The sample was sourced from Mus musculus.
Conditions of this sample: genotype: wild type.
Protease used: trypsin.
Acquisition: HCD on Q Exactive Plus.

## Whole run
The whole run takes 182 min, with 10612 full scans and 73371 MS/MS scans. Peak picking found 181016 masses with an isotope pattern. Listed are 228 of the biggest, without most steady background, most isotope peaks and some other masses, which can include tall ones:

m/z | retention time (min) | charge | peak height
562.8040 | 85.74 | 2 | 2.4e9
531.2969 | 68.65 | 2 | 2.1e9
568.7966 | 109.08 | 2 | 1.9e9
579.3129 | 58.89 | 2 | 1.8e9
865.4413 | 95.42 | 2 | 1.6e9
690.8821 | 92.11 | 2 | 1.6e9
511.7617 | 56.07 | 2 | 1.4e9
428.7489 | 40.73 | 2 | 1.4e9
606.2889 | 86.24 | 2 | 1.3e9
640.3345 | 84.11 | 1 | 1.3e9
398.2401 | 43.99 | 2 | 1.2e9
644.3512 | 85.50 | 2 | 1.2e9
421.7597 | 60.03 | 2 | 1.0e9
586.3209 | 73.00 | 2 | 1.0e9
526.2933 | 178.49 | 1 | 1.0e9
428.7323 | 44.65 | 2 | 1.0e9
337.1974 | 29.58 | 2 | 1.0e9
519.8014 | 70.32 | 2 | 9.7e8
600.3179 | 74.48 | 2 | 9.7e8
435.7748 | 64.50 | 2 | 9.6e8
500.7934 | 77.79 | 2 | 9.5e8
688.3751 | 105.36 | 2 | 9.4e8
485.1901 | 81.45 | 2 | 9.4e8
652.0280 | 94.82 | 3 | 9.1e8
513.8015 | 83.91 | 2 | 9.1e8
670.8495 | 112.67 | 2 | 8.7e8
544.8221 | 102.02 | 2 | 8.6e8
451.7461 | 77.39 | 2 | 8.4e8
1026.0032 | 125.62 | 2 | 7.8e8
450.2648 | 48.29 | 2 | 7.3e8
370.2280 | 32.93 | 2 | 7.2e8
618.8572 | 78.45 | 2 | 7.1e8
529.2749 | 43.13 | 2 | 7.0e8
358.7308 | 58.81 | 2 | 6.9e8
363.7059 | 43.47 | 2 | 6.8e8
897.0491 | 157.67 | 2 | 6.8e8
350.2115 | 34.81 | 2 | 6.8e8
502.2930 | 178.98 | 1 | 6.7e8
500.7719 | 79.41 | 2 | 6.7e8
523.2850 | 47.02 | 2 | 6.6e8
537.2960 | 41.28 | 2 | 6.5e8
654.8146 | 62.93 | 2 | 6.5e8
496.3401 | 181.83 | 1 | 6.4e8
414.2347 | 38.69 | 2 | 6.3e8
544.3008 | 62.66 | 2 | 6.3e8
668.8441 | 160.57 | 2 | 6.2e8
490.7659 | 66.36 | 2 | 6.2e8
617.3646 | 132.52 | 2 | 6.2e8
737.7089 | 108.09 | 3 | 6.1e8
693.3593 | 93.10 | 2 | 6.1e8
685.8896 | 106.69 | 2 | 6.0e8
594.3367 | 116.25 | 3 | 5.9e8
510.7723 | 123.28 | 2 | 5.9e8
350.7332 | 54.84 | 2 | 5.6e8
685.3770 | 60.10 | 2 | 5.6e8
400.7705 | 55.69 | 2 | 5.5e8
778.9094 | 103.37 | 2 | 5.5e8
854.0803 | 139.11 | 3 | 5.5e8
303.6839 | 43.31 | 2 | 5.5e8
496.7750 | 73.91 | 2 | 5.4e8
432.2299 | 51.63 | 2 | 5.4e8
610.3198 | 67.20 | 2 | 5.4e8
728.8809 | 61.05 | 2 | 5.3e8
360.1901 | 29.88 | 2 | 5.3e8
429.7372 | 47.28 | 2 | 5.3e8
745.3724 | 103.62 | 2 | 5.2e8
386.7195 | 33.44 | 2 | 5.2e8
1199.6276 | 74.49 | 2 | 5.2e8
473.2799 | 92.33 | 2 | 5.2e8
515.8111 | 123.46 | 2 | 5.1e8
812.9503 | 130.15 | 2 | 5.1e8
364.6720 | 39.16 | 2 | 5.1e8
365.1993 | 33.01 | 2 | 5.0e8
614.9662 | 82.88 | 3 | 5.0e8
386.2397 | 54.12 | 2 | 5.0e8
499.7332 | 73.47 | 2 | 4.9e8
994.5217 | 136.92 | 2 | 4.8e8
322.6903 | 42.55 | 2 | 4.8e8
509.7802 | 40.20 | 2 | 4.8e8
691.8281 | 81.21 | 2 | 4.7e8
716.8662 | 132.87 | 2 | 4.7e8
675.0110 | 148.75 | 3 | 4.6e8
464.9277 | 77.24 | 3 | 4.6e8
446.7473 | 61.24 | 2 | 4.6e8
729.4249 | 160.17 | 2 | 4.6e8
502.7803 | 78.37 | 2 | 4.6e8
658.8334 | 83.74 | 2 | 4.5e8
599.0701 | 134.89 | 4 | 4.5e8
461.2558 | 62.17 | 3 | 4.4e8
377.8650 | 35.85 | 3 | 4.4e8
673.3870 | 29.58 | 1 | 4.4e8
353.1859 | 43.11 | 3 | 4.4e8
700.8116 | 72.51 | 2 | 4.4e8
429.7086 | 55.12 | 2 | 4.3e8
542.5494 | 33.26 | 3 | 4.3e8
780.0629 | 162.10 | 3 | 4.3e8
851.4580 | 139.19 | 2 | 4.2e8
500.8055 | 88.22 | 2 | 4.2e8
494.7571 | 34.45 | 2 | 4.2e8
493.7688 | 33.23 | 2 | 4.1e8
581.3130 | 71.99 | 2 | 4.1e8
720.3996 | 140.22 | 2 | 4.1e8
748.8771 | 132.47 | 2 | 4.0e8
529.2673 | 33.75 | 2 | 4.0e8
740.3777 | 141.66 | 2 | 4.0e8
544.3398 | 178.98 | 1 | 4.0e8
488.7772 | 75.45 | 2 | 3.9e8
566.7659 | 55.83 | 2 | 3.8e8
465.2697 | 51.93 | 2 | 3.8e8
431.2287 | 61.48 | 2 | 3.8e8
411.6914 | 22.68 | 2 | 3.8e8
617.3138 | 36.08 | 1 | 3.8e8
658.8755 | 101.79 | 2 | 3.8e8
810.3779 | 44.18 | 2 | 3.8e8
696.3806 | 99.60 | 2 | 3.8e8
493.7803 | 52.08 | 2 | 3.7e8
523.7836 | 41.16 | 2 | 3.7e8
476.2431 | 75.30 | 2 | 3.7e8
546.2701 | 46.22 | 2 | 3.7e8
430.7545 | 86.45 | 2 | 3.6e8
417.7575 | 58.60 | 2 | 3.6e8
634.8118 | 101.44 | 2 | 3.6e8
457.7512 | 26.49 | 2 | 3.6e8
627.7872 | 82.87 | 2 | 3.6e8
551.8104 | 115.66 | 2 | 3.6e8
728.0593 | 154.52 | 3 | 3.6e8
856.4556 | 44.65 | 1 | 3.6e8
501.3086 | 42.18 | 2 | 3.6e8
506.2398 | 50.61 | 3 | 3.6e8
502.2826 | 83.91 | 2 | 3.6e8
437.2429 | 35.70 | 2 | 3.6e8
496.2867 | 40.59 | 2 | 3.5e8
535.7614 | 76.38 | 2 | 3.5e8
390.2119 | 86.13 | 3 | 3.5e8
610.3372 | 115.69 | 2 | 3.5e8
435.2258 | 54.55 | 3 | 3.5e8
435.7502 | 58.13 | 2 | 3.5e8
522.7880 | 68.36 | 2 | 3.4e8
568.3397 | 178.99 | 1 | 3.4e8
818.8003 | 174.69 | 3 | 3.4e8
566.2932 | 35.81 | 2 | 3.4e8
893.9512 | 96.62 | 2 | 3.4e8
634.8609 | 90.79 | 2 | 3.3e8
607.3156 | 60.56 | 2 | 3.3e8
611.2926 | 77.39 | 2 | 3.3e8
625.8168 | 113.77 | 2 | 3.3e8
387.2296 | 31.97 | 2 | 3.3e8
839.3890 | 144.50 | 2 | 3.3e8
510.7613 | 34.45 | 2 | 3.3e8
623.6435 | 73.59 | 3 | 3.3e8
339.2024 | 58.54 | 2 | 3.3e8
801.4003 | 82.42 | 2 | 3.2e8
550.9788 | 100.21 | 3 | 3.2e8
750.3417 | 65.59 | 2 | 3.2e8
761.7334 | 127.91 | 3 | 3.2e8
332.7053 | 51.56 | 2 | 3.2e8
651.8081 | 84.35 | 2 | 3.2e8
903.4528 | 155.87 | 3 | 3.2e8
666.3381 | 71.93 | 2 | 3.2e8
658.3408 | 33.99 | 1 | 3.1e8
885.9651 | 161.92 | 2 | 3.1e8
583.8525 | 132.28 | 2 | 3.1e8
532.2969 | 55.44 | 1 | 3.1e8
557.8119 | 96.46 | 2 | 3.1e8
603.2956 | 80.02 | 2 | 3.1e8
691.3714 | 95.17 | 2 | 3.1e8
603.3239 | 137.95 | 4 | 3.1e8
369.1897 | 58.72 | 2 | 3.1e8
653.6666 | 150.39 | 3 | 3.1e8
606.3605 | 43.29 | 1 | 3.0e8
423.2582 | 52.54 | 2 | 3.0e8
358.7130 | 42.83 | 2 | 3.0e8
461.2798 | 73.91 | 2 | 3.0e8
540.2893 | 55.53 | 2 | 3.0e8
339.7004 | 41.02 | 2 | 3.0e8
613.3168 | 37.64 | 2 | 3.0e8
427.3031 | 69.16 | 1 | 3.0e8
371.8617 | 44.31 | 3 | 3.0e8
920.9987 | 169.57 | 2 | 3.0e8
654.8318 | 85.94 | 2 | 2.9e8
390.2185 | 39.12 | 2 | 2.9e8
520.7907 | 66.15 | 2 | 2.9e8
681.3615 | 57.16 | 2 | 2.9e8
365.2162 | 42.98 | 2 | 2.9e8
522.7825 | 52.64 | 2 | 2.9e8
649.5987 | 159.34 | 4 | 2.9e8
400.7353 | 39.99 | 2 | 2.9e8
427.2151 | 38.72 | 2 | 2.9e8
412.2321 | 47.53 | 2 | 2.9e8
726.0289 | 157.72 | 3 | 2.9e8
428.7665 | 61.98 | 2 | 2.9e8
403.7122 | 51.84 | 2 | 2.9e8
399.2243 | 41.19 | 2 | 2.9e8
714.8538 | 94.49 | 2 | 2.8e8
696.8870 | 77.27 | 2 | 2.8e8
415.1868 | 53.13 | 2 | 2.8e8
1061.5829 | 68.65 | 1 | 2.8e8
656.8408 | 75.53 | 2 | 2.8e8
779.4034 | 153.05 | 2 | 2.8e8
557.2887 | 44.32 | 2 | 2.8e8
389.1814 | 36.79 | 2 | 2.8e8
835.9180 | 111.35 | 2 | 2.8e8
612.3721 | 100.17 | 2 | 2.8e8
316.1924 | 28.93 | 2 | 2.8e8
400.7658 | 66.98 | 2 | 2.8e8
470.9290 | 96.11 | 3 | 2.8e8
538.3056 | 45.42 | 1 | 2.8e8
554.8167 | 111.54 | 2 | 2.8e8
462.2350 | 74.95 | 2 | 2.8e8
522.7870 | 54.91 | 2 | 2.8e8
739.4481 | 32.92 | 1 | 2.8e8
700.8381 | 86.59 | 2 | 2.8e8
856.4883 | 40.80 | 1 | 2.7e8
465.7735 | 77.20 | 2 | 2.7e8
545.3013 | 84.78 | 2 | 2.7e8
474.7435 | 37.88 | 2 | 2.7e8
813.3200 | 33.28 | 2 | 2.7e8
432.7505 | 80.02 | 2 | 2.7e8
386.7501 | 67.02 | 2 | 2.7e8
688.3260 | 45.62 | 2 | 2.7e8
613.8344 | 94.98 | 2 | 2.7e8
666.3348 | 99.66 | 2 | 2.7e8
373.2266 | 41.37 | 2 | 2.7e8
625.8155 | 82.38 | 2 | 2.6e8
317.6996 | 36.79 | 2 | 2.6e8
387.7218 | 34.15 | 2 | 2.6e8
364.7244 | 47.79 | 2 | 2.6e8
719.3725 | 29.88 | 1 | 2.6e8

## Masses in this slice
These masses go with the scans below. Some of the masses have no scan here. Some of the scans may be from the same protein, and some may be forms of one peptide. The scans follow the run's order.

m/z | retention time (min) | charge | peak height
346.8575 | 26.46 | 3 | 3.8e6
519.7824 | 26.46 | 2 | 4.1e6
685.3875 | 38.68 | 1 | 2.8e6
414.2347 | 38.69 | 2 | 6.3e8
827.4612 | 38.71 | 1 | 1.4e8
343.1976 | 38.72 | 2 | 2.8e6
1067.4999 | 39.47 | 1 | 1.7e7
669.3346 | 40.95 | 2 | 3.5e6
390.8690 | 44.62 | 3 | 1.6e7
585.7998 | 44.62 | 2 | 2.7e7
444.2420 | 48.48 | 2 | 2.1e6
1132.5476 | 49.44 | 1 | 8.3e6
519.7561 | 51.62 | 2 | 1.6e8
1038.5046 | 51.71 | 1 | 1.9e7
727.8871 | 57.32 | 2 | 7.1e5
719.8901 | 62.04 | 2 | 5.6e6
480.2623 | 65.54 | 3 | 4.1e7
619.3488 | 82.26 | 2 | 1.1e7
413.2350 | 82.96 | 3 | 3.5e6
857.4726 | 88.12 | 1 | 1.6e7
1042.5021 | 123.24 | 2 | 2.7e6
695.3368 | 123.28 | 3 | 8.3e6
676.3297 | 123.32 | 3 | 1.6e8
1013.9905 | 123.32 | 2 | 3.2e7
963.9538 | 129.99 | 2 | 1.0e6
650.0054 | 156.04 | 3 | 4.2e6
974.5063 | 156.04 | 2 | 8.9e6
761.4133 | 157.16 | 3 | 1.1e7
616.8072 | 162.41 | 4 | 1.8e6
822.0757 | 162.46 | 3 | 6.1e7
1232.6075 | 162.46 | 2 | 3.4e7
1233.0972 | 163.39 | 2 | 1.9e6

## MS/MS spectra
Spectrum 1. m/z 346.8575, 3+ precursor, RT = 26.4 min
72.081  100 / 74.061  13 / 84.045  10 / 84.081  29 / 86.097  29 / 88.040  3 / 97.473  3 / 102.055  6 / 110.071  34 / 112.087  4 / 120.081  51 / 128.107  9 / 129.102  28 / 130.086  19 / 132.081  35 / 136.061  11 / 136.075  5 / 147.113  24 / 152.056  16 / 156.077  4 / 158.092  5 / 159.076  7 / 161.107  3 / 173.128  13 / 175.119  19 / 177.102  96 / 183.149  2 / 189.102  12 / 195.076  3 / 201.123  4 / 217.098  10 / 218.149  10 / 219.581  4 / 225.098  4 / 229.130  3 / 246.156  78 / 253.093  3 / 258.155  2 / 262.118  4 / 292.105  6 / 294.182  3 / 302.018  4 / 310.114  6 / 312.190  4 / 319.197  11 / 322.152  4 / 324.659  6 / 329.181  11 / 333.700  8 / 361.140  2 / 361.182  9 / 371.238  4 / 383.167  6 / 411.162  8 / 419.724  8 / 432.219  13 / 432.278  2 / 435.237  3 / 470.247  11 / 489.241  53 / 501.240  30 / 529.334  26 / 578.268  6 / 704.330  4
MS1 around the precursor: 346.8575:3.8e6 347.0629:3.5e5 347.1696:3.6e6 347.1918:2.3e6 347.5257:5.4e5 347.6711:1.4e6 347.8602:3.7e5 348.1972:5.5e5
Proposed peptides:
- VTGDHPITAK	0.99
From: Sodium/potassium-transporting ATPase subunit alpha-3 (Atp1a3, Q6PIC6) (or a close relative)
Fragment assignments:
m/z 72.081: V immonium
m/z 110.071: H immonium
m/z 84.081: K-NH3 immonium
m/z 86.097: L/I immonium
m/z 129.102: y1-H2O
m/z 529.334: y5
m/z 147.113: y1
m/z 130.086: y1-NH3
m/z 173.128: a2
m/z 74.061: y1^2
m/z 319.197: y3
m/z 470.247: y9^2
m/z 218.149: y2
m/z 419.724: y8^2
m/z 411.162: TGDH internal
m/z 333.700: y6^2
m/z 310.114: GDH internal
m/z 312.190: PIT internal
m/z 201.123: b2
m/z 88.040: D immonium
m/z 294.182: PIT-H2O internal
m/z 432.278: y4

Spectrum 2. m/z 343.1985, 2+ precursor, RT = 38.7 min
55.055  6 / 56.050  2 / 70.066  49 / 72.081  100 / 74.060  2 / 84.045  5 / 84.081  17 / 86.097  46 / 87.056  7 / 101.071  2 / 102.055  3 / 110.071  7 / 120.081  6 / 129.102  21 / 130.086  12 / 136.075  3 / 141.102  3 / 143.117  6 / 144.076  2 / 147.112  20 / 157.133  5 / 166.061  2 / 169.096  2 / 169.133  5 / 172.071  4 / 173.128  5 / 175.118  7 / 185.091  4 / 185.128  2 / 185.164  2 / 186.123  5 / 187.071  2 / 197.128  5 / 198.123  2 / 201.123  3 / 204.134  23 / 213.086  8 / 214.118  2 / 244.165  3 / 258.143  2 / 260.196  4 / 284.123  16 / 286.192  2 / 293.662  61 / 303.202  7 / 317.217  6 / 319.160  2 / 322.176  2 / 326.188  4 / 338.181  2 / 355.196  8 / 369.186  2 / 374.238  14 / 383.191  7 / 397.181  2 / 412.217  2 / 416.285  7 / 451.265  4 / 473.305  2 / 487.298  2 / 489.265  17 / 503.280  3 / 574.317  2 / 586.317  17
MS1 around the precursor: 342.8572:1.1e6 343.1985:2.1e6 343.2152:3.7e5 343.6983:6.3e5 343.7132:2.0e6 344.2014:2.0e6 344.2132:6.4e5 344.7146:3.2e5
Proposed peptides:
- VPDAVGK	0.99
From: Sodium/potassium-transporting ATPase subunit alpha-3 (Atp1a3, Q6PIC6) (or a close relative)
Fragment assignments:
m/z 72.081: V immonium
m/z 293.662: y6^2
m/z 70.066: P immonium
m/z 204.134: y2
m/z 129.102: y1-H2O
m/z 147.112: y1
m/z 489.265: y5
m/z 586.317: y6
m/z 84.081: K-NH3 immonium
m/z 284.123: PDA internal
m/z 374.238: y4
m/z 130.086: y1-NH3
m/z 213.086: PD internal
m/z 355.196: a4
m/z 383.191: b4
m/z 303.202: y3
m/z 169.133: a2
m/z 197.128: b2
m/z 186.123: y2-H2O
m/z 185.091: PD-CO internal
m/z 187.071: DA internal

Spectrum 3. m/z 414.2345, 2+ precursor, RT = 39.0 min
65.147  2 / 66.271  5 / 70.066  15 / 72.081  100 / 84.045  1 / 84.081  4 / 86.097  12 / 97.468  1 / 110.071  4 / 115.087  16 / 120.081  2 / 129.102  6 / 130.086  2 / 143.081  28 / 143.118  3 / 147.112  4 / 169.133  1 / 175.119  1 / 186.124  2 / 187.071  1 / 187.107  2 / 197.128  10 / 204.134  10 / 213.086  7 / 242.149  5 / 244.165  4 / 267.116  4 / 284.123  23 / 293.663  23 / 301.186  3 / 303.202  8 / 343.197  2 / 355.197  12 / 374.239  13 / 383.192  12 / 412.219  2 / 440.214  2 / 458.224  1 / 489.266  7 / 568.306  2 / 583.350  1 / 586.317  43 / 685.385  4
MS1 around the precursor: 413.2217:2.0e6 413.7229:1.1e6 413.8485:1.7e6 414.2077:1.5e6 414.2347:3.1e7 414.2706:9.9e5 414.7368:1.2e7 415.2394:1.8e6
Against scan 2, this peptide measures about 142.07 Da heavier. The two peak together, so the shorter may have broken off the longer in the ion source. Recurring here: that scan's y1, y2, y3, y4, y5, y6 and y6^2.
Proposed peptides:
- AAVPDAVGK	0.99
From: Sodium/potassium-transporting ATPase subunit alpha-3 (Atp1a3, Q6PIC6) (or a close relative)
Fragment assignments:
m/z 72.081: V immonium
m/z 586.317: y6
m/z 143.081: b2
m/z 293.663: y6^2
m/z 284.123: PDA internal
m/z 115.087: a2
m/z 70.066: P immonium
m/z 374.239: y4
m/z 383.192: AVPD internal
m/z 204.134: y2
m/z 197.128: VP internal
m/z 303.202: y3
m/z 489.266: y5
m/z 213.086: PD internal
m/z 129.102: y1-H2O
m/z 242.149: b3
m/z 84.081: K-NH3 immonium
m/z 147.112: y1
m/z 685.385: y7
m/z 440.214: PDAVG internal
m/z 568.306: y6-H2O
m/z 130.086: y1-NH3
m/z 187.107: y2-NH3
m/z 343.197: y7^2
m/z 186.124: y2-H2O
m/z 187.071: DA internal
m/z 169.133: VP-CO internal

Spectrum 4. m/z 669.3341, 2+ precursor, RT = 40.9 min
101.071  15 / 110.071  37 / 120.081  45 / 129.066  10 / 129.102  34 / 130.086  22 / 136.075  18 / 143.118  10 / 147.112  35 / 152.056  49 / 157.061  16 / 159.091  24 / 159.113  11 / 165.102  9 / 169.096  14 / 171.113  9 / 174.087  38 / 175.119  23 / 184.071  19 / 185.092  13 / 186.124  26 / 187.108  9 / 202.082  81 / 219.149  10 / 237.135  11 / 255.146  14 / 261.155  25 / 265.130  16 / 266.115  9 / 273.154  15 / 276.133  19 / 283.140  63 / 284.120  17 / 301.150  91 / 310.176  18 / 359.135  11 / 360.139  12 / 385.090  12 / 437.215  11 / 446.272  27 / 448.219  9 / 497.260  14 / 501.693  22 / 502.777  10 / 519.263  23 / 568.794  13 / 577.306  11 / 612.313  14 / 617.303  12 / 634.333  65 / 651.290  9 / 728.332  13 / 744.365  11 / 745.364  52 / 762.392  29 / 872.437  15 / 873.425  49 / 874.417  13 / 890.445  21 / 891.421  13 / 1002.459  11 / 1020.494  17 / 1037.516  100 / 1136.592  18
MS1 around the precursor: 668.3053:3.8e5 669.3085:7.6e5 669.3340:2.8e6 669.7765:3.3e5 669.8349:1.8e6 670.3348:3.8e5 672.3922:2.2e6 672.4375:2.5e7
Proposed peptides:
- NSVFQQGMK(cam)NK	0.75
- other	0.25
From: Sodium/potassium-transporting ATPase subunit alpha-3 (Atp1a3, Q6PIC6) (or a close relative), if the peptide is right
Fragment assignments:
m/z 1037.516: y8
m/z 301.150: b3
m/z 202.082: b2
m/z 634.333: y5
m/z 283.140: b3-H2O
m/z 745.364: y6-NH3
m/z 873.425: y7-NH3
m/z 120.081: F immonium
m/z 174.087: a2
m/z 147.112: y1
m/z 129.102: y1-H2O
m/z 762.392: y6
m/z 446.272: y3
m/z 261.155: y2
m/z 519.263: y8^2
m/z 130.086: y1-NH3
m/z 890.445: y7
m/z 276.133: FQ internal
m/z 184.071: b2-H2O
m/z 1136.592: y9
m/z 284.120: b3-NH3
m/z 1020.494: y8-NH3
m/z 273.154: a3
m/z 101.071: Q immonium
m/z 612.313: y10^2
m/z 169.096: SV-H2O internal
m/z 568.794: y9^2
m/z 617.303: y5-NH3
m/z 159.113: SV-CO internal
m/z 437.215: y7-NH3^2
m/z 577.306: y4
m/z 448.219: b4
m/z 187.108: SV internal

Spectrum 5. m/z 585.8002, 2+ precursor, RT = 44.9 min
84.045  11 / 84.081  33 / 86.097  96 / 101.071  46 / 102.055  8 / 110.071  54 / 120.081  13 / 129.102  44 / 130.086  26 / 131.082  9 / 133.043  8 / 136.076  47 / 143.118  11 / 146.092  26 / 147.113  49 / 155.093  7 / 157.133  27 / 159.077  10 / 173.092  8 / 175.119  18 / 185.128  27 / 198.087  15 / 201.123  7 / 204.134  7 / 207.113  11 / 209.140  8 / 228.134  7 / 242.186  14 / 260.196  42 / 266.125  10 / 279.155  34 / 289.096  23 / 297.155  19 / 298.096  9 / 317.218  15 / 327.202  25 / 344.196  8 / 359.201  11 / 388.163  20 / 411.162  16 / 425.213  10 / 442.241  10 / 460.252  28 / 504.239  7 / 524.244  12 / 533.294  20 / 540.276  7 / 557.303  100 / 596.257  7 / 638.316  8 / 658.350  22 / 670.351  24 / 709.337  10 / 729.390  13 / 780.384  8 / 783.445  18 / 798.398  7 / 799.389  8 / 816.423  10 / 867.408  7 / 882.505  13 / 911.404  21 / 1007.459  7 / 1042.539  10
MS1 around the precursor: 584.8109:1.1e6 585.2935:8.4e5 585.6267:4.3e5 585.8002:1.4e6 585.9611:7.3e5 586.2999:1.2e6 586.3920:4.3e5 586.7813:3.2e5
Proposed peptides:
- (cam)-AC(cam)VIHGTDLK	0.90
From: Sodium/potassium-transporting ATPase subunit alpha-3 (Atp1a3, Q6PIC6)
Fragment assignments:
m/z 86.097: L/I immonium
m/z 110.071: H immonium
m/z 147.113: y1
m/z 101.071: a1
m/z 129.102: y1-H2O
m/z 260.196: y2
m/z 84.081: K-NH3 immonium
m/z 130.086: y1-NH3
m/z 670.351: y6
m/z 289.096: b2
m/z 911.404: b8
m/z 533.294: y5
m/z 388.163: b3
m/z 411.162: HGTD internal
m/z 242.186: y2-H2O
m/z 882.505: y8
m/z 1042.539: y9
m/z 133.043: C(cam) immonium

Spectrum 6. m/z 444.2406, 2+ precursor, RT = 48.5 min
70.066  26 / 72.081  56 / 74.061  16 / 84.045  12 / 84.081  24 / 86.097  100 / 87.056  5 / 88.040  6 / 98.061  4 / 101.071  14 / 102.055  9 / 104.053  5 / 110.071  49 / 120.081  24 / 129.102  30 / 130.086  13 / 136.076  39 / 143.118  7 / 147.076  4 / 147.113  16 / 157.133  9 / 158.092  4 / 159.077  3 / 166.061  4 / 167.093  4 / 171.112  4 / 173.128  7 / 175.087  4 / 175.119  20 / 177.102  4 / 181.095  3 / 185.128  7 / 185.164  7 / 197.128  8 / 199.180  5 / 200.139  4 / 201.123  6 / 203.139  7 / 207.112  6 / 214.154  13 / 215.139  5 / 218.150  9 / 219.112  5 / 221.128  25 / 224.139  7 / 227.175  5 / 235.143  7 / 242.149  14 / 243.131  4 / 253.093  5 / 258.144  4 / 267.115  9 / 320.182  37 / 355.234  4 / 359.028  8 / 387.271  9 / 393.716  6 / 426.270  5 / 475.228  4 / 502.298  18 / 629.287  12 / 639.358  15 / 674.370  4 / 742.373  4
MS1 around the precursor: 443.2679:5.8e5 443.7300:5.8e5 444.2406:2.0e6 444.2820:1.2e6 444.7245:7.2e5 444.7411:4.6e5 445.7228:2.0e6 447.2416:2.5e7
Proposed peptides:
- TFHDLVR	0.98
From: Ras-related protein M-Ras (Mras, O08989)
Fragment assignments:
m/z 86.097: L/I immonium
m/z 72.081: V immonium
m/z 110.071: H immonium
m/z 320.182: y5^2
m/z 221.128: a2
m/z 120.081: F immonium
m/z 175.119: y1
m/z 502.298: y4
m/z 74.061: a1
m/z 639.358: y5
m/z 387.271: y3
m/z 88.040: D immonium
m/z 393.716: y6^2
m/z 253.093: HD internal
m/z 158.092: y1-NH3

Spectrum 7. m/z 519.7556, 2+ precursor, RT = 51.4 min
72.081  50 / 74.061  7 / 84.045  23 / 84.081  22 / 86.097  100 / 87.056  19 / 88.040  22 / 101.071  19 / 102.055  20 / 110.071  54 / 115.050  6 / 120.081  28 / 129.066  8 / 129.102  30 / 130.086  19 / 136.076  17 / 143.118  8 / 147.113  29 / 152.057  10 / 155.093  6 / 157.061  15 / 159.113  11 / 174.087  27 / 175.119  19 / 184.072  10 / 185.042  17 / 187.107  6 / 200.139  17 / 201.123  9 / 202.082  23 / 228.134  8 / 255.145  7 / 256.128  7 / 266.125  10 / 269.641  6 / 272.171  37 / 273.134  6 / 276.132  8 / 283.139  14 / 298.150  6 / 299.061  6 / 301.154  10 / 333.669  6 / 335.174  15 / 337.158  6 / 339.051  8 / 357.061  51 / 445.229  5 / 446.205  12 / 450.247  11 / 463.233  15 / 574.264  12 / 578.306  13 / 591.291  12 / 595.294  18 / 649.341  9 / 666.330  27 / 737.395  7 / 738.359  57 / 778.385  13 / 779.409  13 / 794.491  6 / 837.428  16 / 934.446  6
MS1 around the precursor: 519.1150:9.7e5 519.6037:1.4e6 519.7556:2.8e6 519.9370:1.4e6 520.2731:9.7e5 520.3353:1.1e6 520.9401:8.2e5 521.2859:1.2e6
Proposed peptides:
- NSVFQQGMK	0.99
From: Sodium/potassium-transporting ATPase subunit alpha-3 (Atp1a3, Q6PIC6) (or a close relative)
Fragment assignments:
m/z 738.359: y6
m/z 72.081: V immonium
m/z 129.102: y1-H2O
m/z 147.113: y1
m/z 120.081: F immonium
m/z 174.087: a2
m/z 202.082: b2
m/z 84.045: Q-NH3 immonium
m/z 84.081: K-NH3 immonium
m/z 87.056: a1
m/z 101.071: Q immonium
m/z 130.086: y1-NH3
m/z 837.428: y7
m/z 463.233: y4
m/z 335.174: y3
m/z 283.139: b3-H2O
m/z 574.264: y5-NH3
m/z 446.205: y4-NH3
m/z 591.291: y5
m/z 184.072: b2-H2O
Probable co-eluting peptide: HQALQAEIAGHEPR, charge 3, m/z 519.60; its peaks: y1 175.119, b2 266.125, y2 272.171, b4 450.247, b5 578.306, y5 595.294, b6 649.341, y6 666.330, b7 778.385, y7 779.409

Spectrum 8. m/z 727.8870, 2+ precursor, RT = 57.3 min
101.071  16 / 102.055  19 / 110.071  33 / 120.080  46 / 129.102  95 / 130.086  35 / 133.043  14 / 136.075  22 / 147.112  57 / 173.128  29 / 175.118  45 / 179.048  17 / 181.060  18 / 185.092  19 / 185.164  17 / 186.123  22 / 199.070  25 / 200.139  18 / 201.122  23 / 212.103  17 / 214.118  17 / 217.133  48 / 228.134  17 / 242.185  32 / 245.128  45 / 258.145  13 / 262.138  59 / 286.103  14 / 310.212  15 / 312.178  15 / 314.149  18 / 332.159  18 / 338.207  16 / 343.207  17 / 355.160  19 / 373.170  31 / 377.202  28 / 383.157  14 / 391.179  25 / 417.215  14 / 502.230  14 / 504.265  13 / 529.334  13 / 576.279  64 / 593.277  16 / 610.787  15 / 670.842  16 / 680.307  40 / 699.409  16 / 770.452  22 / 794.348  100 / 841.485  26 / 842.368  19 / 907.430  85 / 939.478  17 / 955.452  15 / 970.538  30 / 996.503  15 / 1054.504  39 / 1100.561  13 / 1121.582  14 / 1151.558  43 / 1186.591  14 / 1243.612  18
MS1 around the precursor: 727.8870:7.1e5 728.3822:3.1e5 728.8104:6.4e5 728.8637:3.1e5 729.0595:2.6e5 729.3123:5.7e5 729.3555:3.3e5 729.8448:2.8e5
Proposed peptides:
- (cam)-VIM(ox)VTGDHPITAK	0.35
- other	0.65
From: Sodium/potassium-transporting ATPase subunit alpha-3 (Atp1a3, Q6PIC6) (or a close relative), if the peptide is right
Fragment assignments:
m/z 129.102: a1
m/z 147.112: y1
m/z 130.086: y1-NH3
m/z 110.071: H immonium
m/z 242.185: a2
m/z 201.122: y2-NH3
m/z 200.139: y2-H2O
m/z 939.478: y9
m/z 417.215: b3
m/z 529.334: y5

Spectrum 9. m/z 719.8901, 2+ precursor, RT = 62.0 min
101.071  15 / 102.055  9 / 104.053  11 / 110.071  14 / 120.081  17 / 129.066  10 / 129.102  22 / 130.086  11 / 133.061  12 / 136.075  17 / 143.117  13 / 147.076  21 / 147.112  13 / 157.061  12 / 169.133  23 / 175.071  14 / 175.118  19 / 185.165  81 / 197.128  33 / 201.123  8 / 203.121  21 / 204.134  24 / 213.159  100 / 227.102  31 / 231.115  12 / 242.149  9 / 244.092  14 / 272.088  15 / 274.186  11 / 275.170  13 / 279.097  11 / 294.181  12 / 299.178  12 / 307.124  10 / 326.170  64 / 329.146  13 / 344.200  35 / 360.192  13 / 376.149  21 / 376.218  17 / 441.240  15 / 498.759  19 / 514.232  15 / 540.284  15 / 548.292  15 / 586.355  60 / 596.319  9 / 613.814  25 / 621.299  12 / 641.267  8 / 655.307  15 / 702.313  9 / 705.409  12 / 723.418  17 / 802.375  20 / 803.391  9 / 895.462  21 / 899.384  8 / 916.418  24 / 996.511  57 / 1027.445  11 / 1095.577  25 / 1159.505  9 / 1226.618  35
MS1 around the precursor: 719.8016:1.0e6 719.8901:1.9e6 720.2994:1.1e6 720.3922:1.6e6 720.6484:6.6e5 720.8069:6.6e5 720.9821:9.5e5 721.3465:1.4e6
Proposed peptides: unassigned

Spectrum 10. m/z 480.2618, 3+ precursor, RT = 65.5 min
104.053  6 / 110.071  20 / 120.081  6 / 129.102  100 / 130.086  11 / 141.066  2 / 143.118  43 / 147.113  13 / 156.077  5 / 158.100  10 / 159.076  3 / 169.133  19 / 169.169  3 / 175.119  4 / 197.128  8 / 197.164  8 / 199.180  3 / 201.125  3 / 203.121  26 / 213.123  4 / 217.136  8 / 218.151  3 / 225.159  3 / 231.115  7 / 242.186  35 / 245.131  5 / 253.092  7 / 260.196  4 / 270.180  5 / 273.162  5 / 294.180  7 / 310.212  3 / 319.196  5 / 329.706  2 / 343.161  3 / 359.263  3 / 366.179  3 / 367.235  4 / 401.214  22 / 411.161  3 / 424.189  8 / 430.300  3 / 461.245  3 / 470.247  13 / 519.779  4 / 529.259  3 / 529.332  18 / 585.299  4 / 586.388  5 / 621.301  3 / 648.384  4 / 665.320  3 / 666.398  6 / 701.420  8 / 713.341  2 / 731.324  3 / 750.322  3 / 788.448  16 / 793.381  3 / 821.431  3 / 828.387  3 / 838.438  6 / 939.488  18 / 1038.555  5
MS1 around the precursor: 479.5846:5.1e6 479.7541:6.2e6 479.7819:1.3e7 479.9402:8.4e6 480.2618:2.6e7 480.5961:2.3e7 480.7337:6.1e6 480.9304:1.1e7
Relative to scan 1, the neutral mass is about 400.21 Da heavier. Shared peaks include scan 1's y1, y2, y3, y5 and y9^2.
Proposed peptides:
- (cam)-VIMVTGDHPITAK	0.70
- other	0.30
From: Sodium/potassium-transporting ATPase subunit alpha-3 (Atp1a3, Q6PIC6) (or a close relative), if the peptide is right
Fragment assignments:
m/z 129.102: a1
m/z 242.186: a2
m/z 203.121: MV-CO internal
m/z 110.071: H immonium
m/z 529.332: y5
m/z 939.488: y9
m/z 470.247: y9^2
m/z 147.113: y1
m/z 130.086: y1-NH3
m/z 217.136: IM-CO internal
m/z 253.092: DH internal
m/z 231.115: MV internal
m/z 838.438: y8
m/z 666.398: y6
m/z 104.053: M immonium
m/z 270.180: b2
m/z 319.196: y3
m/z 245.131: IM internal
m/z 1038.555: y10
m/z 648.384: y6-H2O
m/z 585.299: y11^2
m/z 519.779: y10^2
m/z 411.161: TGDH internal
m/z 218.151: y2
m/z 201.125: y2-NH3
m/z 461.245: y9-H2O^2
m/z 159.076: TG internal
m/z 141.066: TG-H2O internal

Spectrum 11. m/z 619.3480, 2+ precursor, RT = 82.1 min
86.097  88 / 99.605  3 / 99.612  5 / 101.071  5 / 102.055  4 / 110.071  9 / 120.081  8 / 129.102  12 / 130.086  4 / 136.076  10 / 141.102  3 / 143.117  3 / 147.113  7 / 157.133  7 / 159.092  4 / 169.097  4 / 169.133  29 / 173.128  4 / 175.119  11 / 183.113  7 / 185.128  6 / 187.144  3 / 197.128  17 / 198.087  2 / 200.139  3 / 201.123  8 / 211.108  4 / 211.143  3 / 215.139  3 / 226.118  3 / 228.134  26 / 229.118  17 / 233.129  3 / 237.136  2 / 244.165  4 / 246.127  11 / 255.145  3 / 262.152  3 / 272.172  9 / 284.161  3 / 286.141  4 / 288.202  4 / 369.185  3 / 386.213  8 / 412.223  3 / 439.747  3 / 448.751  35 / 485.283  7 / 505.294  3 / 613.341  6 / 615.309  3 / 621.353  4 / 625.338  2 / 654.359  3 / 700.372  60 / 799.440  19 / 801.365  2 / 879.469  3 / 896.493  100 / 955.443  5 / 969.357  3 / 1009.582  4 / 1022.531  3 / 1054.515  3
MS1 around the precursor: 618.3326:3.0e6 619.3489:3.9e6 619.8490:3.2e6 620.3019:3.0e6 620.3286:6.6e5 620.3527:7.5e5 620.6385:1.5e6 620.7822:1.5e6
Proposed peptides:
- LN(deam)IPVSQVNPR	0.98
From: Sodium/potassium-transporting ATPase subunit alpha-3 (Atp1a3, Q6PIC6) (or a close relative)
Fragment assignments:
m/z 896.493: y8
m/z 86.097: L/I immonium
m/z 700.372: y6
m/z 448.751: y8^2
m/z 169.133: PV-CO internal
m/z 228.134: QV internal
m/z 799.440: y7
m/z 229.118: b2
m/z 197.128: PV internal
m/z 175.119: y1
m/z 272.172: y2
m/z 201.123: a2
m/z 386.213: y3
m/z 485.283: y4
m/z 613.341: y5
m/z 101.071: Q immonium
m/z 211.108: b2-H2O
m/z 1009.582: y9
m/z 439.747: y8-H2O^2
m/z 505.294: y9^2
m/z 200.139: QV-CO internal
m/z 879.469: y8-NH3
m/z 369.185: y3-NH3
m/z 284.161: PVS internal
m/z 255.145: y2-NH3
m/z 211.143: IP internal

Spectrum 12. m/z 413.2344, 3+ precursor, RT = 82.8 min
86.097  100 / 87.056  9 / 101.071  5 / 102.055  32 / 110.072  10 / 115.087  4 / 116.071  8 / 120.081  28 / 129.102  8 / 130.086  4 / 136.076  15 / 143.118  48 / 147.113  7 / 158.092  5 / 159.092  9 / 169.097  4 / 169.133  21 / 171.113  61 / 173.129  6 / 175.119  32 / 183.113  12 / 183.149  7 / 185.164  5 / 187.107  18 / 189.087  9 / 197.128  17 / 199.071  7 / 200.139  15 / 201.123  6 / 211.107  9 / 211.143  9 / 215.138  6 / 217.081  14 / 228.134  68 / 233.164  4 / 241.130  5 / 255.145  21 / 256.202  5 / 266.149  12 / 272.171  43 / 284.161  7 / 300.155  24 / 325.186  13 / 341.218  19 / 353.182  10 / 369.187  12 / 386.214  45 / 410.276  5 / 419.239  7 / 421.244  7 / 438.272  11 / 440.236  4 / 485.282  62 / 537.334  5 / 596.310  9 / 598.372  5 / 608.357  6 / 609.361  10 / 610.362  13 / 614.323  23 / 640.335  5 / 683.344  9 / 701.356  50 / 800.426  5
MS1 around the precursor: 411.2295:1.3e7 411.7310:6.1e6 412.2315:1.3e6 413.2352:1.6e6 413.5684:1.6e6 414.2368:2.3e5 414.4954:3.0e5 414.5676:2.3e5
Same neutral mass as scan 11, at another charge. A modification may sit on another residue here, which would move the fragments between the two sites. Recurring here: scan 11's y1, y2, y3 and y4.
Proposed peptides:
- LNIPVSQ(deam)VNPR	0.99
From: Sodium/potassium-transporting ATPase subunit alpha-3 (Atp1a3, Q6PIC6) (or a close relative)
Fragment assignments:
m/z 86.097: L/I immonium
m/z 228.134: b2
m/z 485.282: y4
m/z 701.356: y6
m/z 386.214: y3
m/z 272.171: y2
m/z 175.119: y1
m/z 614.323: y5
m/z 169.133: PV-CO internal
m/z 255.145: y2-NH3
m/z 341.218: b3
m/z 187.107: VS internal
m/z 197.128: PV internal
m/z 200.139: a2
m/z 217.081: SQ(deam) internal
m/z 325.186: NIP internal
m/z 266.149: PVS-H2O internal
m/z 369.187: y3-NH3
m/z 438.272: b4
m/z 211.143: IP internal
m/z 87.056: N immonium
m/z 683.344: y6-H2O
m/z 189.087: SQ(deam)-CO internal
m/z 211.107: b2-NH3
m/z 421.244: b4-NH3
m/z 199.071: SQ(deam)-H2O internal
m/z 284.161: PVS internal
m/z 183.149: IP-CO internal
m/z 410.276: a4
m/z 537.334: b5
m/z 158.092: y1-NH3
m/z 800.426: y7
m/z 169.097: VS-H2O internal
m/z 440.236: y8-H2O^2

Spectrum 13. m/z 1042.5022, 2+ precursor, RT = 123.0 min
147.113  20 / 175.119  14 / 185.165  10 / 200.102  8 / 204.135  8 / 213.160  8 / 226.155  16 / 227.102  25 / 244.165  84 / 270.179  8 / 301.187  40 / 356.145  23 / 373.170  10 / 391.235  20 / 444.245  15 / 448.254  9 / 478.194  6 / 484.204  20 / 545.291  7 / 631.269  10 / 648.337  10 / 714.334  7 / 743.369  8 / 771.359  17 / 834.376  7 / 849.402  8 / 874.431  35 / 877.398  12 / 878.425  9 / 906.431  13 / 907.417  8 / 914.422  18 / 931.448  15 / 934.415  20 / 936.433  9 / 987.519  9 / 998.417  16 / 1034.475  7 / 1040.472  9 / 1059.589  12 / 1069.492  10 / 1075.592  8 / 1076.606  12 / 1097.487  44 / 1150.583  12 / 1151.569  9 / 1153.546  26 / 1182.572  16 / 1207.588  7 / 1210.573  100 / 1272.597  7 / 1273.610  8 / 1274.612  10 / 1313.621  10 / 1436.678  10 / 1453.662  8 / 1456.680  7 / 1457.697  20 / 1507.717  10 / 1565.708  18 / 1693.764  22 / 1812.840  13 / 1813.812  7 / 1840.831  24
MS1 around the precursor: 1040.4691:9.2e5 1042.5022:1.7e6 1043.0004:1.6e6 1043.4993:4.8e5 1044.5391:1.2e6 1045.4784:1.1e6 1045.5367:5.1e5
Proposed peptides:
- VLGFC(cam)H(cam)YYLPEEQFPK	0.90
From: Sodium/potassium-transporting ATPase subunit alpha-3 (Atp1a3, Q6PIC6)
Fragment assignments:
m/z 1210.573: b9
m/z 244.165: y2
m/z 1097.487: b8
m/z 874.431: y7
m/z 227.102: PE internal
m/z 1840.831: b14
m/z 356.145: PEE internal
m/z 1693.764: b13
m/z 147.113: y1
m/z 934.415: b7
m/z 484.204: PEEQ internal
m/z 391.235: y3
m/z 1565.708: b12
m/z 771.359: b6
m/z 226.155: y2-H2O
m/z 1182.572: a9
m/z 1812.840: a14
m/z 906.431: a7
m/z 1150.583: y9
m/z 1313.621: y10
m/z 1436.678: b11
m/z 631.269: PEEQF internal
m/z 185.165: a2
m/z 648.337: y5
m/z 1507.717: y11
m/z 1069.492: a8
m/z 936.433: y14^2
m/z 987.519: y8
m/z 213.160: b2
m/z 743.369: a6
m/z 270.179: b3
m/z 834.376: y12^2

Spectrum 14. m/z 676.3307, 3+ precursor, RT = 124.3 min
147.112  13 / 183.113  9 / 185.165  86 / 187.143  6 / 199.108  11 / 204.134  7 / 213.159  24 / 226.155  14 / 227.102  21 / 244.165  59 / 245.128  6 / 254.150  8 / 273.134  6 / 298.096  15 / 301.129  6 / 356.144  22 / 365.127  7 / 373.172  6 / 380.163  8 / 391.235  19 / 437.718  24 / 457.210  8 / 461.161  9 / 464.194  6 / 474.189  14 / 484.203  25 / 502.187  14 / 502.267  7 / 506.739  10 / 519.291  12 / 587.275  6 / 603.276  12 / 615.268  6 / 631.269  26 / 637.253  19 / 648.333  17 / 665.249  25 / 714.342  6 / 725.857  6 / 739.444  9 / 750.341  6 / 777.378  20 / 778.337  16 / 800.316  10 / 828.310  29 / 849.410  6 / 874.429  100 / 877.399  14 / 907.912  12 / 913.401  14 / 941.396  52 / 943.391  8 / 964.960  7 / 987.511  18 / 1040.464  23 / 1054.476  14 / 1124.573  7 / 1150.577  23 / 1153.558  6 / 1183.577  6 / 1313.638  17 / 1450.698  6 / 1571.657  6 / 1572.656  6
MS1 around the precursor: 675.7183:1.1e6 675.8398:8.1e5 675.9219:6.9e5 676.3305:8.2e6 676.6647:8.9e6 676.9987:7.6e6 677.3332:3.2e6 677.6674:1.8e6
Against scan 13, this peptide measures about 57.02 Da lighter. Recurring here: that scan's y1, y2, y3, y5, y7, y8, y9 and y10. Moved by the same mass: that scan's b6 to 714.342, b7 to 877.399, b8 to 1040.464, b9 to 1153.558, y11 to 1450.698.
Proposed peptides:
- VLGFC(cam)HYYLPEEQFPK	0.99
From: Sodium/potassium-transporting ATPase subunit alpha-3 (Atp1a3, Q6PIC6)
Fragment assignments:
m/z 874.429: y7
m/z 185.165: a2
m/z 244.165: y2
m/z 631.269: PEEQF internal
m/z 484.203: PEEQ internal
m/z 437.718: y7^2
m/z 213.159: b2
m/z 1040.464: b8
m/z 1150.577: y9
m/z 356.144: PEE internal
m/z 227.102: PE internal
m/z 777.378: y6
m/z 391.235: y3
m/z 987.511: y8
m/z 1313.638: y10
m/z 648.333: y5
m/z 298.096: C(cam)H internal
m/z 226.155: y2-H2O
m/z 502.187: GFC(cam)H internal
m/z 877.399: b7
m/z 147.112: y1
m/z 519.291: y4
m/z 907.912: y14^2
m/z 199.108: PE-CO internal
m/z 461.161: C(cam)HY internal
m/z 365.127: GFC(cam) internal
m/z 502.267: y4-NH3
m/z 725.857: y11^2
m/z 849.410: a7
m/z 1153.558: b9
m/z 464.194: HYY internal
m/z 245.128: FP internal
m/z 714.342: b6
m/z 301.129: HY internal
m/z 1450.698: y11
m/z 273.134: HY-CO internal

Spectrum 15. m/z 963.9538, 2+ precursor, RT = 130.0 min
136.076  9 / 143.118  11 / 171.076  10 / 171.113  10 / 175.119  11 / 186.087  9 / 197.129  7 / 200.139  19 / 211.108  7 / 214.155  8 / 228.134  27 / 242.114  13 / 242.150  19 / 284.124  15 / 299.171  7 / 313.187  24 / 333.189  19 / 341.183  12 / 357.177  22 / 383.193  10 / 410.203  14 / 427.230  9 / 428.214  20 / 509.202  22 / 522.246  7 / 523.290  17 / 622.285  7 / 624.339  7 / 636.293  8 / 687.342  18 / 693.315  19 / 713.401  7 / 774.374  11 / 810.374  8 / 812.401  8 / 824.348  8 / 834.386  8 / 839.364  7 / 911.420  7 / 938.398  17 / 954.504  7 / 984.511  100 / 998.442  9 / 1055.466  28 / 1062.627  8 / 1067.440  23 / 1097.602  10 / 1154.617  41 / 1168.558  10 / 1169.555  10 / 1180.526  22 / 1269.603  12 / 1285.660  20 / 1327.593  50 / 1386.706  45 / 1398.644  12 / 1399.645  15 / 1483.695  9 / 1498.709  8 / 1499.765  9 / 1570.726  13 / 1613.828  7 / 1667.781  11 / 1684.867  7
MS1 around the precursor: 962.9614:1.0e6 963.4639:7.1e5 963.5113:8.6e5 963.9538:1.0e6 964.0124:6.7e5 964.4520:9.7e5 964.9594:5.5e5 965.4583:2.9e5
Proposed peptides:
- TSAPSGVFLENMGGPFC(cam)R	0.90
From: Contactin-associated protein 1 (Cntnap1, O54991)
Fragment assignments:
m/z 1327.593: y11
m/z 1067.440: y9
m/z 1180.526: y10
m/z 357.177: b4
m/z 693.315: y6
m/z 938.398: y8
m/z 1570.726: y14
m/z 242.114: b3-H2O
m/z 341.183: PSGV internal
m/z 175.119: y1
m/z 1667.781: y15
m/z 171.076: b2-H2O
m/z 1483.695: y13
m/z 636.293: y5
m/z 834.386: y15^2
m/z 824.348: y7
Probable co-eluting peptide: QLANITMGLPLSPAADSAR, charge 2, m/z 963.51; its peaks: b2 242.150, b3 313.187, y3 333.189, b4 427.230, y7 687.342, y8 774.374, y10 984.511, y11 1097.602, y12 1154.617, y13 1285.660, y14 1386.706, y16 1613.828, y17 1684.867

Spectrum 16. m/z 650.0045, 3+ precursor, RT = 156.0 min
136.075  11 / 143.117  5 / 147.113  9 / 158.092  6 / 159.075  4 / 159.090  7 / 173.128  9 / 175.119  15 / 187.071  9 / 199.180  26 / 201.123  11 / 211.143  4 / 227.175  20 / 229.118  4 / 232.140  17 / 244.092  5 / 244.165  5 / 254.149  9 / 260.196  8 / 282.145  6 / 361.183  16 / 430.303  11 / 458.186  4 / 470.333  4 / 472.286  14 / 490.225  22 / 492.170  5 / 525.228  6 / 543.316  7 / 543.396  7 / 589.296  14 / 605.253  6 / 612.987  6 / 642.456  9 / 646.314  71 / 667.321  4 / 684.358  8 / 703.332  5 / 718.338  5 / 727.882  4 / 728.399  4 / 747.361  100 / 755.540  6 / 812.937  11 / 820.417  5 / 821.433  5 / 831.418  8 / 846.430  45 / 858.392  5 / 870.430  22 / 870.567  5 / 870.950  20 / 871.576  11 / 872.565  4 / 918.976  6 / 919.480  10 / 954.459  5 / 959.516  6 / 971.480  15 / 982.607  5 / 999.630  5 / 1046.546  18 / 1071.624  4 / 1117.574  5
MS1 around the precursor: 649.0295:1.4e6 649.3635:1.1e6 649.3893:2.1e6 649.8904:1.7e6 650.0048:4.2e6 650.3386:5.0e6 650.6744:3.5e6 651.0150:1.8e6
Proposed peptides:
- ILLDDNFASIVTGVEEGR	0.99
From: Sodium/potassium-transporting ATPase subunit alpha-3 (Atp1a3, Q6PIC6) (or a close relative)
Fragment assignments:
m/z 747.361: y7
m/z 646.314: y6
m/z 846.430: y8
m/z 199.180: a2
m/z 490.225: y4
m/z 227.175: b2
m/z 1046.546: y10
m/z 232.140: y2
m/z 361.183: y3
m/z 175.119: y1
m/z 971.480: b9-H2O
m/z 589.296: y5
m/z 201.123: SI internal
m/z 173.128: SI-CO internal
m/z 187.071: EG internal
m/z 684.358: b6
m/z 831.418: b7
m/z 959.516: y9
m/z 158.092: y1-NH3
m/z 1117.574: y11
m/z 492.170: DDNF internal
m/z 229.118: LD internal
m/z 159.075: AS internal
m/z 458.186: LDDN internal

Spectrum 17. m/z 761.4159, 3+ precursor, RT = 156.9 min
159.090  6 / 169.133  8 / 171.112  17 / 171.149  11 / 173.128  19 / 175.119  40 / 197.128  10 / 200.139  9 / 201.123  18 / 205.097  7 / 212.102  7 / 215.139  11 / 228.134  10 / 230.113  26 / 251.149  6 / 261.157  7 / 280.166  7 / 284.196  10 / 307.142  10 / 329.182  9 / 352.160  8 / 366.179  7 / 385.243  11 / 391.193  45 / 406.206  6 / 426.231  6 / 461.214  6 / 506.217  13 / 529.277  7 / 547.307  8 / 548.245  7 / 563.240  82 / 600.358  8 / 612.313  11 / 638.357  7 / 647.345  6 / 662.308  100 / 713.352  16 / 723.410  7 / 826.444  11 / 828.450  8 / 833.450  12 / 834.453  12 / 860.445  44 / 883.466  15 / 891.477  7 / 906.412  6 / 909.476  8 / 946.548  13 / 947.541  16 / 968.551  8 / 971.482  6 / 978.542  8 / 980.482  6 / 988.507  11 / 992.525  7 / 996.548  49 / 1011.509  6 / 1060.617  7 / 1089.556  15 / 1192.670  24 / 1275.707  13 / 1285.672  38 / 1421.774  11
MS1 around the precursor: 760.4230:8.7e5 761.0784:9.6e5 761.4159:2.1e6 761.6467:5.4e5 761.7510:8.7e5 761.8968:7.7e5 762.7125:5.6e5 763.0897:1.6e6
Proposed peptides:
- GLLTFVDHLPVTQVVVGDTN(deam)R with an M+1 precursor	0.85
- other	0.15
From: Contactin-associated protein 1 (Cntnap1, O54991)
Fragment assignments:
m/z 662.308: y6
m/z 563.240: y5
m/z 996.548: b9
m/z 391.193: y3
m/z 860.445: y8
m/z 175.119: y1
m/z 1285.672: y12
m/z 230.113: TQ internal
m/z 1192.670: b11
m/z 173.128: VT-CO internal
m/z 201.123: VT internal
m/z 171.112: b2
m/z 883.466: b8
m/z 1089.556: y10
m/z 1275.707: b12-H2O
m/z 506.217: y4
m/z 988.507: y9
m/z 385.243: b4
m/z 215.139: LT internal
m/z 1421.774: b13
m/z 228.134: QV internal
m/z 284.196: b3
m/z 197.128: PV internal
m/z 329.182: VTQ internal
m/z 200.139: QV-CO internal
m/z 968.551: a9
m/z 169.133: PV-CO internal
m/z 978.542: b9-H2O
m/z 352.160: VDH internal
m/z 547.307: b10^2
m/z 366.179: DHL internal
m/z 212.102: TQ-H2O internal
m/z 638.357: b12-H2O^2
m/z 251.149: HL internal
m/z 971.482: y9-NH3
m/z 426.231: PVTQ internal

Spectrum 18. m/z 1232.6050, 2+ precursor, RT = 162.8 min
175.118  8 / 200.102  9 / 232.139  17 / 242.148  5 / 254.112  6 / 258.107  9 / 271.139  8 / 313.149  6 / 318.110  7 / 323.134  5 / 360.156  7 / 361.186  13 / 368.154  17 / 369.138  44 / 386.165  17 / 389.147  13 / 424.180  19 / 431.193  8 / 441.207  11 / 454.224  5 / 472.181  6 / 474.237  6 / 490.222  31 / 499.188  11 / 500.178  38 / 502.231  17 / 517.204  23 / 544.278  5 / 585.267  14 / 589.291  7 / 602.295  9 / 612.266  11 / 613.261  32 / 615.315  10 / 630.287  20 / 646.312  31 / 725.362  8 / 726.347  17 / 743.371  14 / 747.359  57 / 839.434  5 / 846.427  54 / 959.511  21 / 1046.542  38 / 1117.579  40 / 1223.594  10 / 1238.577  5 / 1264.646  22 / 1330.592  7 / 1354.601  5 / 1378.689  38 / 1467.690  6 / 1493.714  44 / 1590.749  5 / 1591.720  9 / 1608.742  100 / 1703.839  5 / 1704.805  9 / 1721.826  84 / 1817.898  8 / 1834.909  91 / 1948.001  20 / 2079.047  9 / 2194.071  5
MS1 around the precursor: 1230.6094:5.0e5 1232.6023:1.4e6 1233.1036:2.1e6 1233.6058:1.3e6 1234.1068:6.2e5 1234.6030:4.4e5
Relative to scan 16, the neutral mass is about 516.20 Da heavier. The peaks in common include that scan's y4, y5, y6, y7, y8, y9, y10 and y11. Moved by the same mass: that scan's b2 to 743.371 (b7 here).
Proposed peptides:
- QAADMILLDDNFASIVTGVEEGR	0.99
From: Sodium/potassium-transporting ATPase subunit alpha-3 (Atp1a3, Q6PIC6) (or a close relative)
Fragment assignments:
m/z 1608.742: y15
m/z 1834.909: y17
m/z 1721.826: y16
m/z 747.359: y7
m/z 846.427: y8
m/z 1493.714: y14
m/z 369.138: b4-NH3
m/z 1117.579: y11
m/z 1378.689: y13
m/z 500.178: b5-NH3
m/z 1046.542: y10
m/z 613.261: b6-NH3
m/z 490.222: y4
m/z 646.312: y6
m/z 517.204: b5
m/z 1264.646: y12
m/z 959.511: y9
m/z 1948.001: y18
m/z 630.287: b6
m/z 386.165: b4
m/z 726.347: b7-NH3
m/z 232.139: y2
m/z 368.154: b4-H2O
m/z 743.371: b7
m/z 389.147: AADM internal
m/z 1223.594: p-H2O^2
m/z 258.107: AAD internal
m/z 602.295: a6
m/z 1704.805: y16-NH3
m/z 1591.720: y15-NH3
m/z 2079.047: y19
m/z 200.102: b2
m/z 271.139: b3
m/z 725.362: b7-H2O
m/z 175.118: y1
m/z 431.193: ADMI internal
m/z 360.156: DMI internal
m/z 1330.592: b12-NH3
m/z 589.291: y5
m/z 318.110: ADM internal
m/z 254.112: b3-NH3
m/z 839.434: b8-NH3
m/z 2194.071: y20

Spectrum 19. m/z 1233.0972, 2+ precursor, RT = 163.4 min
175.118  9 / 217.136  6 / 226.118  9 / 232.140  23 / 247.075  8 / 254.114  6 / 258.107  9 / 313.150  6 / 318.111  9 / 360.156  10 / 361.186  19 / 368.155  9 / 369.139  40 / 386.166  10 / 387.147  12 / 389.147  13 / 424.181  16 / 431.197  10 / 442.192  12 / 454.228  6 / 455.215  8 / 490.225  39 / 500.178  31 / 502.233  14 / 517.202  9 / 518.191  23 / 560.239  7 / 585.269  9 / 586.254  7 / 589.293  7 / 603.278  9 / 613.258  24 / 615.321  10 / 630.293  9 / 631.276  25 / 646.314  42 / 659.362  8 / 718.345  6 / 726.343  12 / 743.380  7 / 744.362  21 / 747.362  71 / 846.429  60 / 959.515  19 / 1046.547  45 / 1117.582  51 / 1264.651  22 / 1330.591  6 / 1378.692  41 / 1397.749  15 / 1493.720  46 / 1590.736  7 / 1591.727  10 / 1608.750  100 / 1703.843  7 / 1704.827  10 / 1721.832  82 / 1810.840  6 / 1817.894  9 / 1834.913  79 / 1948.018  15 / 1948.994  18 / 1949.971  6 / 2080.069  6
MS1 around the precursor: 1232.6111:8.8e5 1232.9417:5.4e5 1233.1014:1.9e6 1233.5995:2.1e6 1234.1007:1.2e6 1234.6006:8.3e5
Against scan 18, this peptide measures about 0.98 Da heavier. Shared peaks include scan 18's y10, y11, y12, y13, y14, y15, y16 and y17. Shifted by that mass: that scan's b4 to 387.147, b5 to 518.191, b6 to 631.276, b7 to 744.362.
Proposed peptides:
- Q(deam)AADMILLDDNFASIVTGVEEGR	0.99
From: Sodium/potassium-transporting ATPase subunit alpha-3 (Atp1a3, Q6PIC6) (or a close relative)
Fragment assignments:
m/z 1608.750: y15
m/z 1721.832: y16
m/z 1834.913: y17
m/z 747.362: y7
m/z 846.429: y8
m/z 1117.582: y11
m/z 1493.720: y14
m/z 1046.547: y10
m/z 646.314: y6
m/z 1378.692: y13
m/z 369.139: b4-H2O
m/z 490.225: y4
m/z 500.178: b5-H2O
m/z 631.276: b6
m/z 613.258: b6-H2O
m/z 232.140: y2
m/z 518.191: b5
m/z 1264.651: y12
m/z 744.362: b7
m/z 959.515: y9
m/z 361.186: y3
m/z 389.147: AADM internal
m/z 726.343: b7-H2O
m/z 387.147: b4
m/z 1591.727: y15-NH3
m/z 360.156: DMI internal
m/z 431.197: ADMI internal
m/z 603.278: a6
m/z 318.111: ADM internal
m/z 175.118: y1
m/z 258.107: AAD internal
m/z 1817.894: y17-NH3
m/z 247.075: DM internal
m/z 589.293: y5
m/z 1590.736: y15-H2O
m/z 1330.591: b12-H2O
m/z 254.114: b3-H2O

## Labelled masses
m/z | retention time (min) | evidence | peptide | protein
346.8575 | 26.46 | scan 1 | VTGDHPITAK | Atp1a3 (or a close relative)
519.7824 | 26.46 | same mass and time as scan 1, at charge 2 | VTGDHPITAK | Atp1a3 (or a close relative)
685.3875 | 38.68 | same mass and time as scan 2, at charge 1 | VPDAVGK | Atp1a3 (or a close relative)
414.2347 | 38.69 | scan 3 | AAVPDAVGK | Atp1a3 (or a close relative)
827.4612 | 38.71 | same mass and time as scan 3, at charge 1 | AAVPDAVGK | Atp1a3 (or a close relative)
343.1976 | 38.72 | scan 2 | VPDAVGK | Atp1a3 (or a close relative)
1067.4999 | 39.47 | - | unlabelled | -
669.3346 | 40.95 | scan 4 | NSVFQQGMK(cam)NK (uncertain) | Atp1a3 (or a close relative), if the peptide is right
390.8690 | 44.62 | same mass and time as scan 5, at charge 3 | (cam)-AC(cam)VIHGTDLK | Atp1a3
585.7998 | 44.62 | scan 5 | (cam)-AC(cam)VIHGTDLK | Atp1a3
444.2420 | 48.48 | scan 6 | TFHDLVR | Mras
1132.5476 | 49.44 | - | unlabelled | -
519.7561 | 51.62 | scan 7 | NSVFQQGMK | Atp1a3 (or a close relative)
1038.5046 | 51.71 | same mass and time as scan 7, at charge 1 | NSVFQQGMK | Atp1a3 (or a close relative)
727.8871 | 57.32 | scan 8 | (cam)-VIM(ox)VTGDHPITAK (only a guess) | Atp1a3 (or a close relative), if the peptide is right
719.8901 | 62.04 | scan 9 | unlabelled | -
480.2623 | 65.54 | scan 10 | (cam)-VIMVTGDHPITAK (uncertain) | Atp1a3 (or a close relative), if the peptide is right
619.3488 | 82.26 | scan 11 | LN(deam)IPVSQVNPR | Atp1a3 (or a close relative)
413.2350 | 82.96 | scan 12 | LNIPVSQ(deam)VNPR | Atp1a3 (or a close relative)
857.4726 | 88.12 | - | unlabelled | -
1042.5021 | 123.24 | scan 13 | VLGFC(cam)H(cam)YYLPEEQFPK | Atp1a3
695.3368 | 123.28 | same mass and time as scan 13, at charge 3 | VLGFC(cam)H(cam)YYLPEEQFPK | Atp1a3
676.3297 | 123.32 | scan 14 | VLGFC(cam)HYYLPEEQFPK | Atp1a3
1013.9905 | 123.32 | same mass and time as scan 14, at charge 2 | VLGFC(cam)HYYLPEEQFPK | Atp1a3
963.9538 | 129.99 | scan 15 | TSAPSGVFLENMGGPFC(cam)R | Cntnap1
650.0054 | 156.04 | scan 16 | ILLDDNFASIVTGVEEGR | Atp1a3 (or a close relative)
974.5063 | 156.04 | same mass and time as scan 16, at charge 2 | ILLDDNFASIVTGVEEGR | Atp1a3 (or a close relative)
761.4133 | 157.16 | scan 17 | GLLTFVDHLPVTQVVVGDTN(deam)R with an M+1 precursor | Cntnap1
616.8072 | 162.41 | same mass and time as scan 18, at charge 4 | QAADMILLDDNFASIVTGVEEGR | Atp1a3 (or a close relative)
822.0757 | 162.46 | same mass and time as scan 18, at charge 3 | QAADMILLDDNFASIVTGVEEGR | Atp1a3 (or a close relative)
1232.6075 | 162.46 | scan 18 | QAADMILLDDNFASIVTGVEEGR | Atp1a3 (or a close relative)
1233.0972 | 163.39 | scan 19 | Q(deam)AADMILLDDNFASIVTGVEEGR | Atp1a3 (or a close relative)

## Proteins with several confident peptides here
- Scans 1, 2, 3, 5, 7, 11, 12, 13, 14, 16, 18 and 19: 9 peptides of Sodium/potassium-transporting ATPase subunit alpha-3 (Atp1a3, Q6PIC6). These scans cover residues 542-557, 587-595, 606-615, 638-648, 652-661, 734-756 and 932-940 of its 1013 residues. 7 of the peptides could also come from a close relative. Scans 4, 8 and 10 may belong here too.
- Scans 15 and 17: 2 peptides of Contactin-associated protein 1 (Cntnap1, O54991). These scans cover residues 745-765 and 816-833 of its 1385 residues.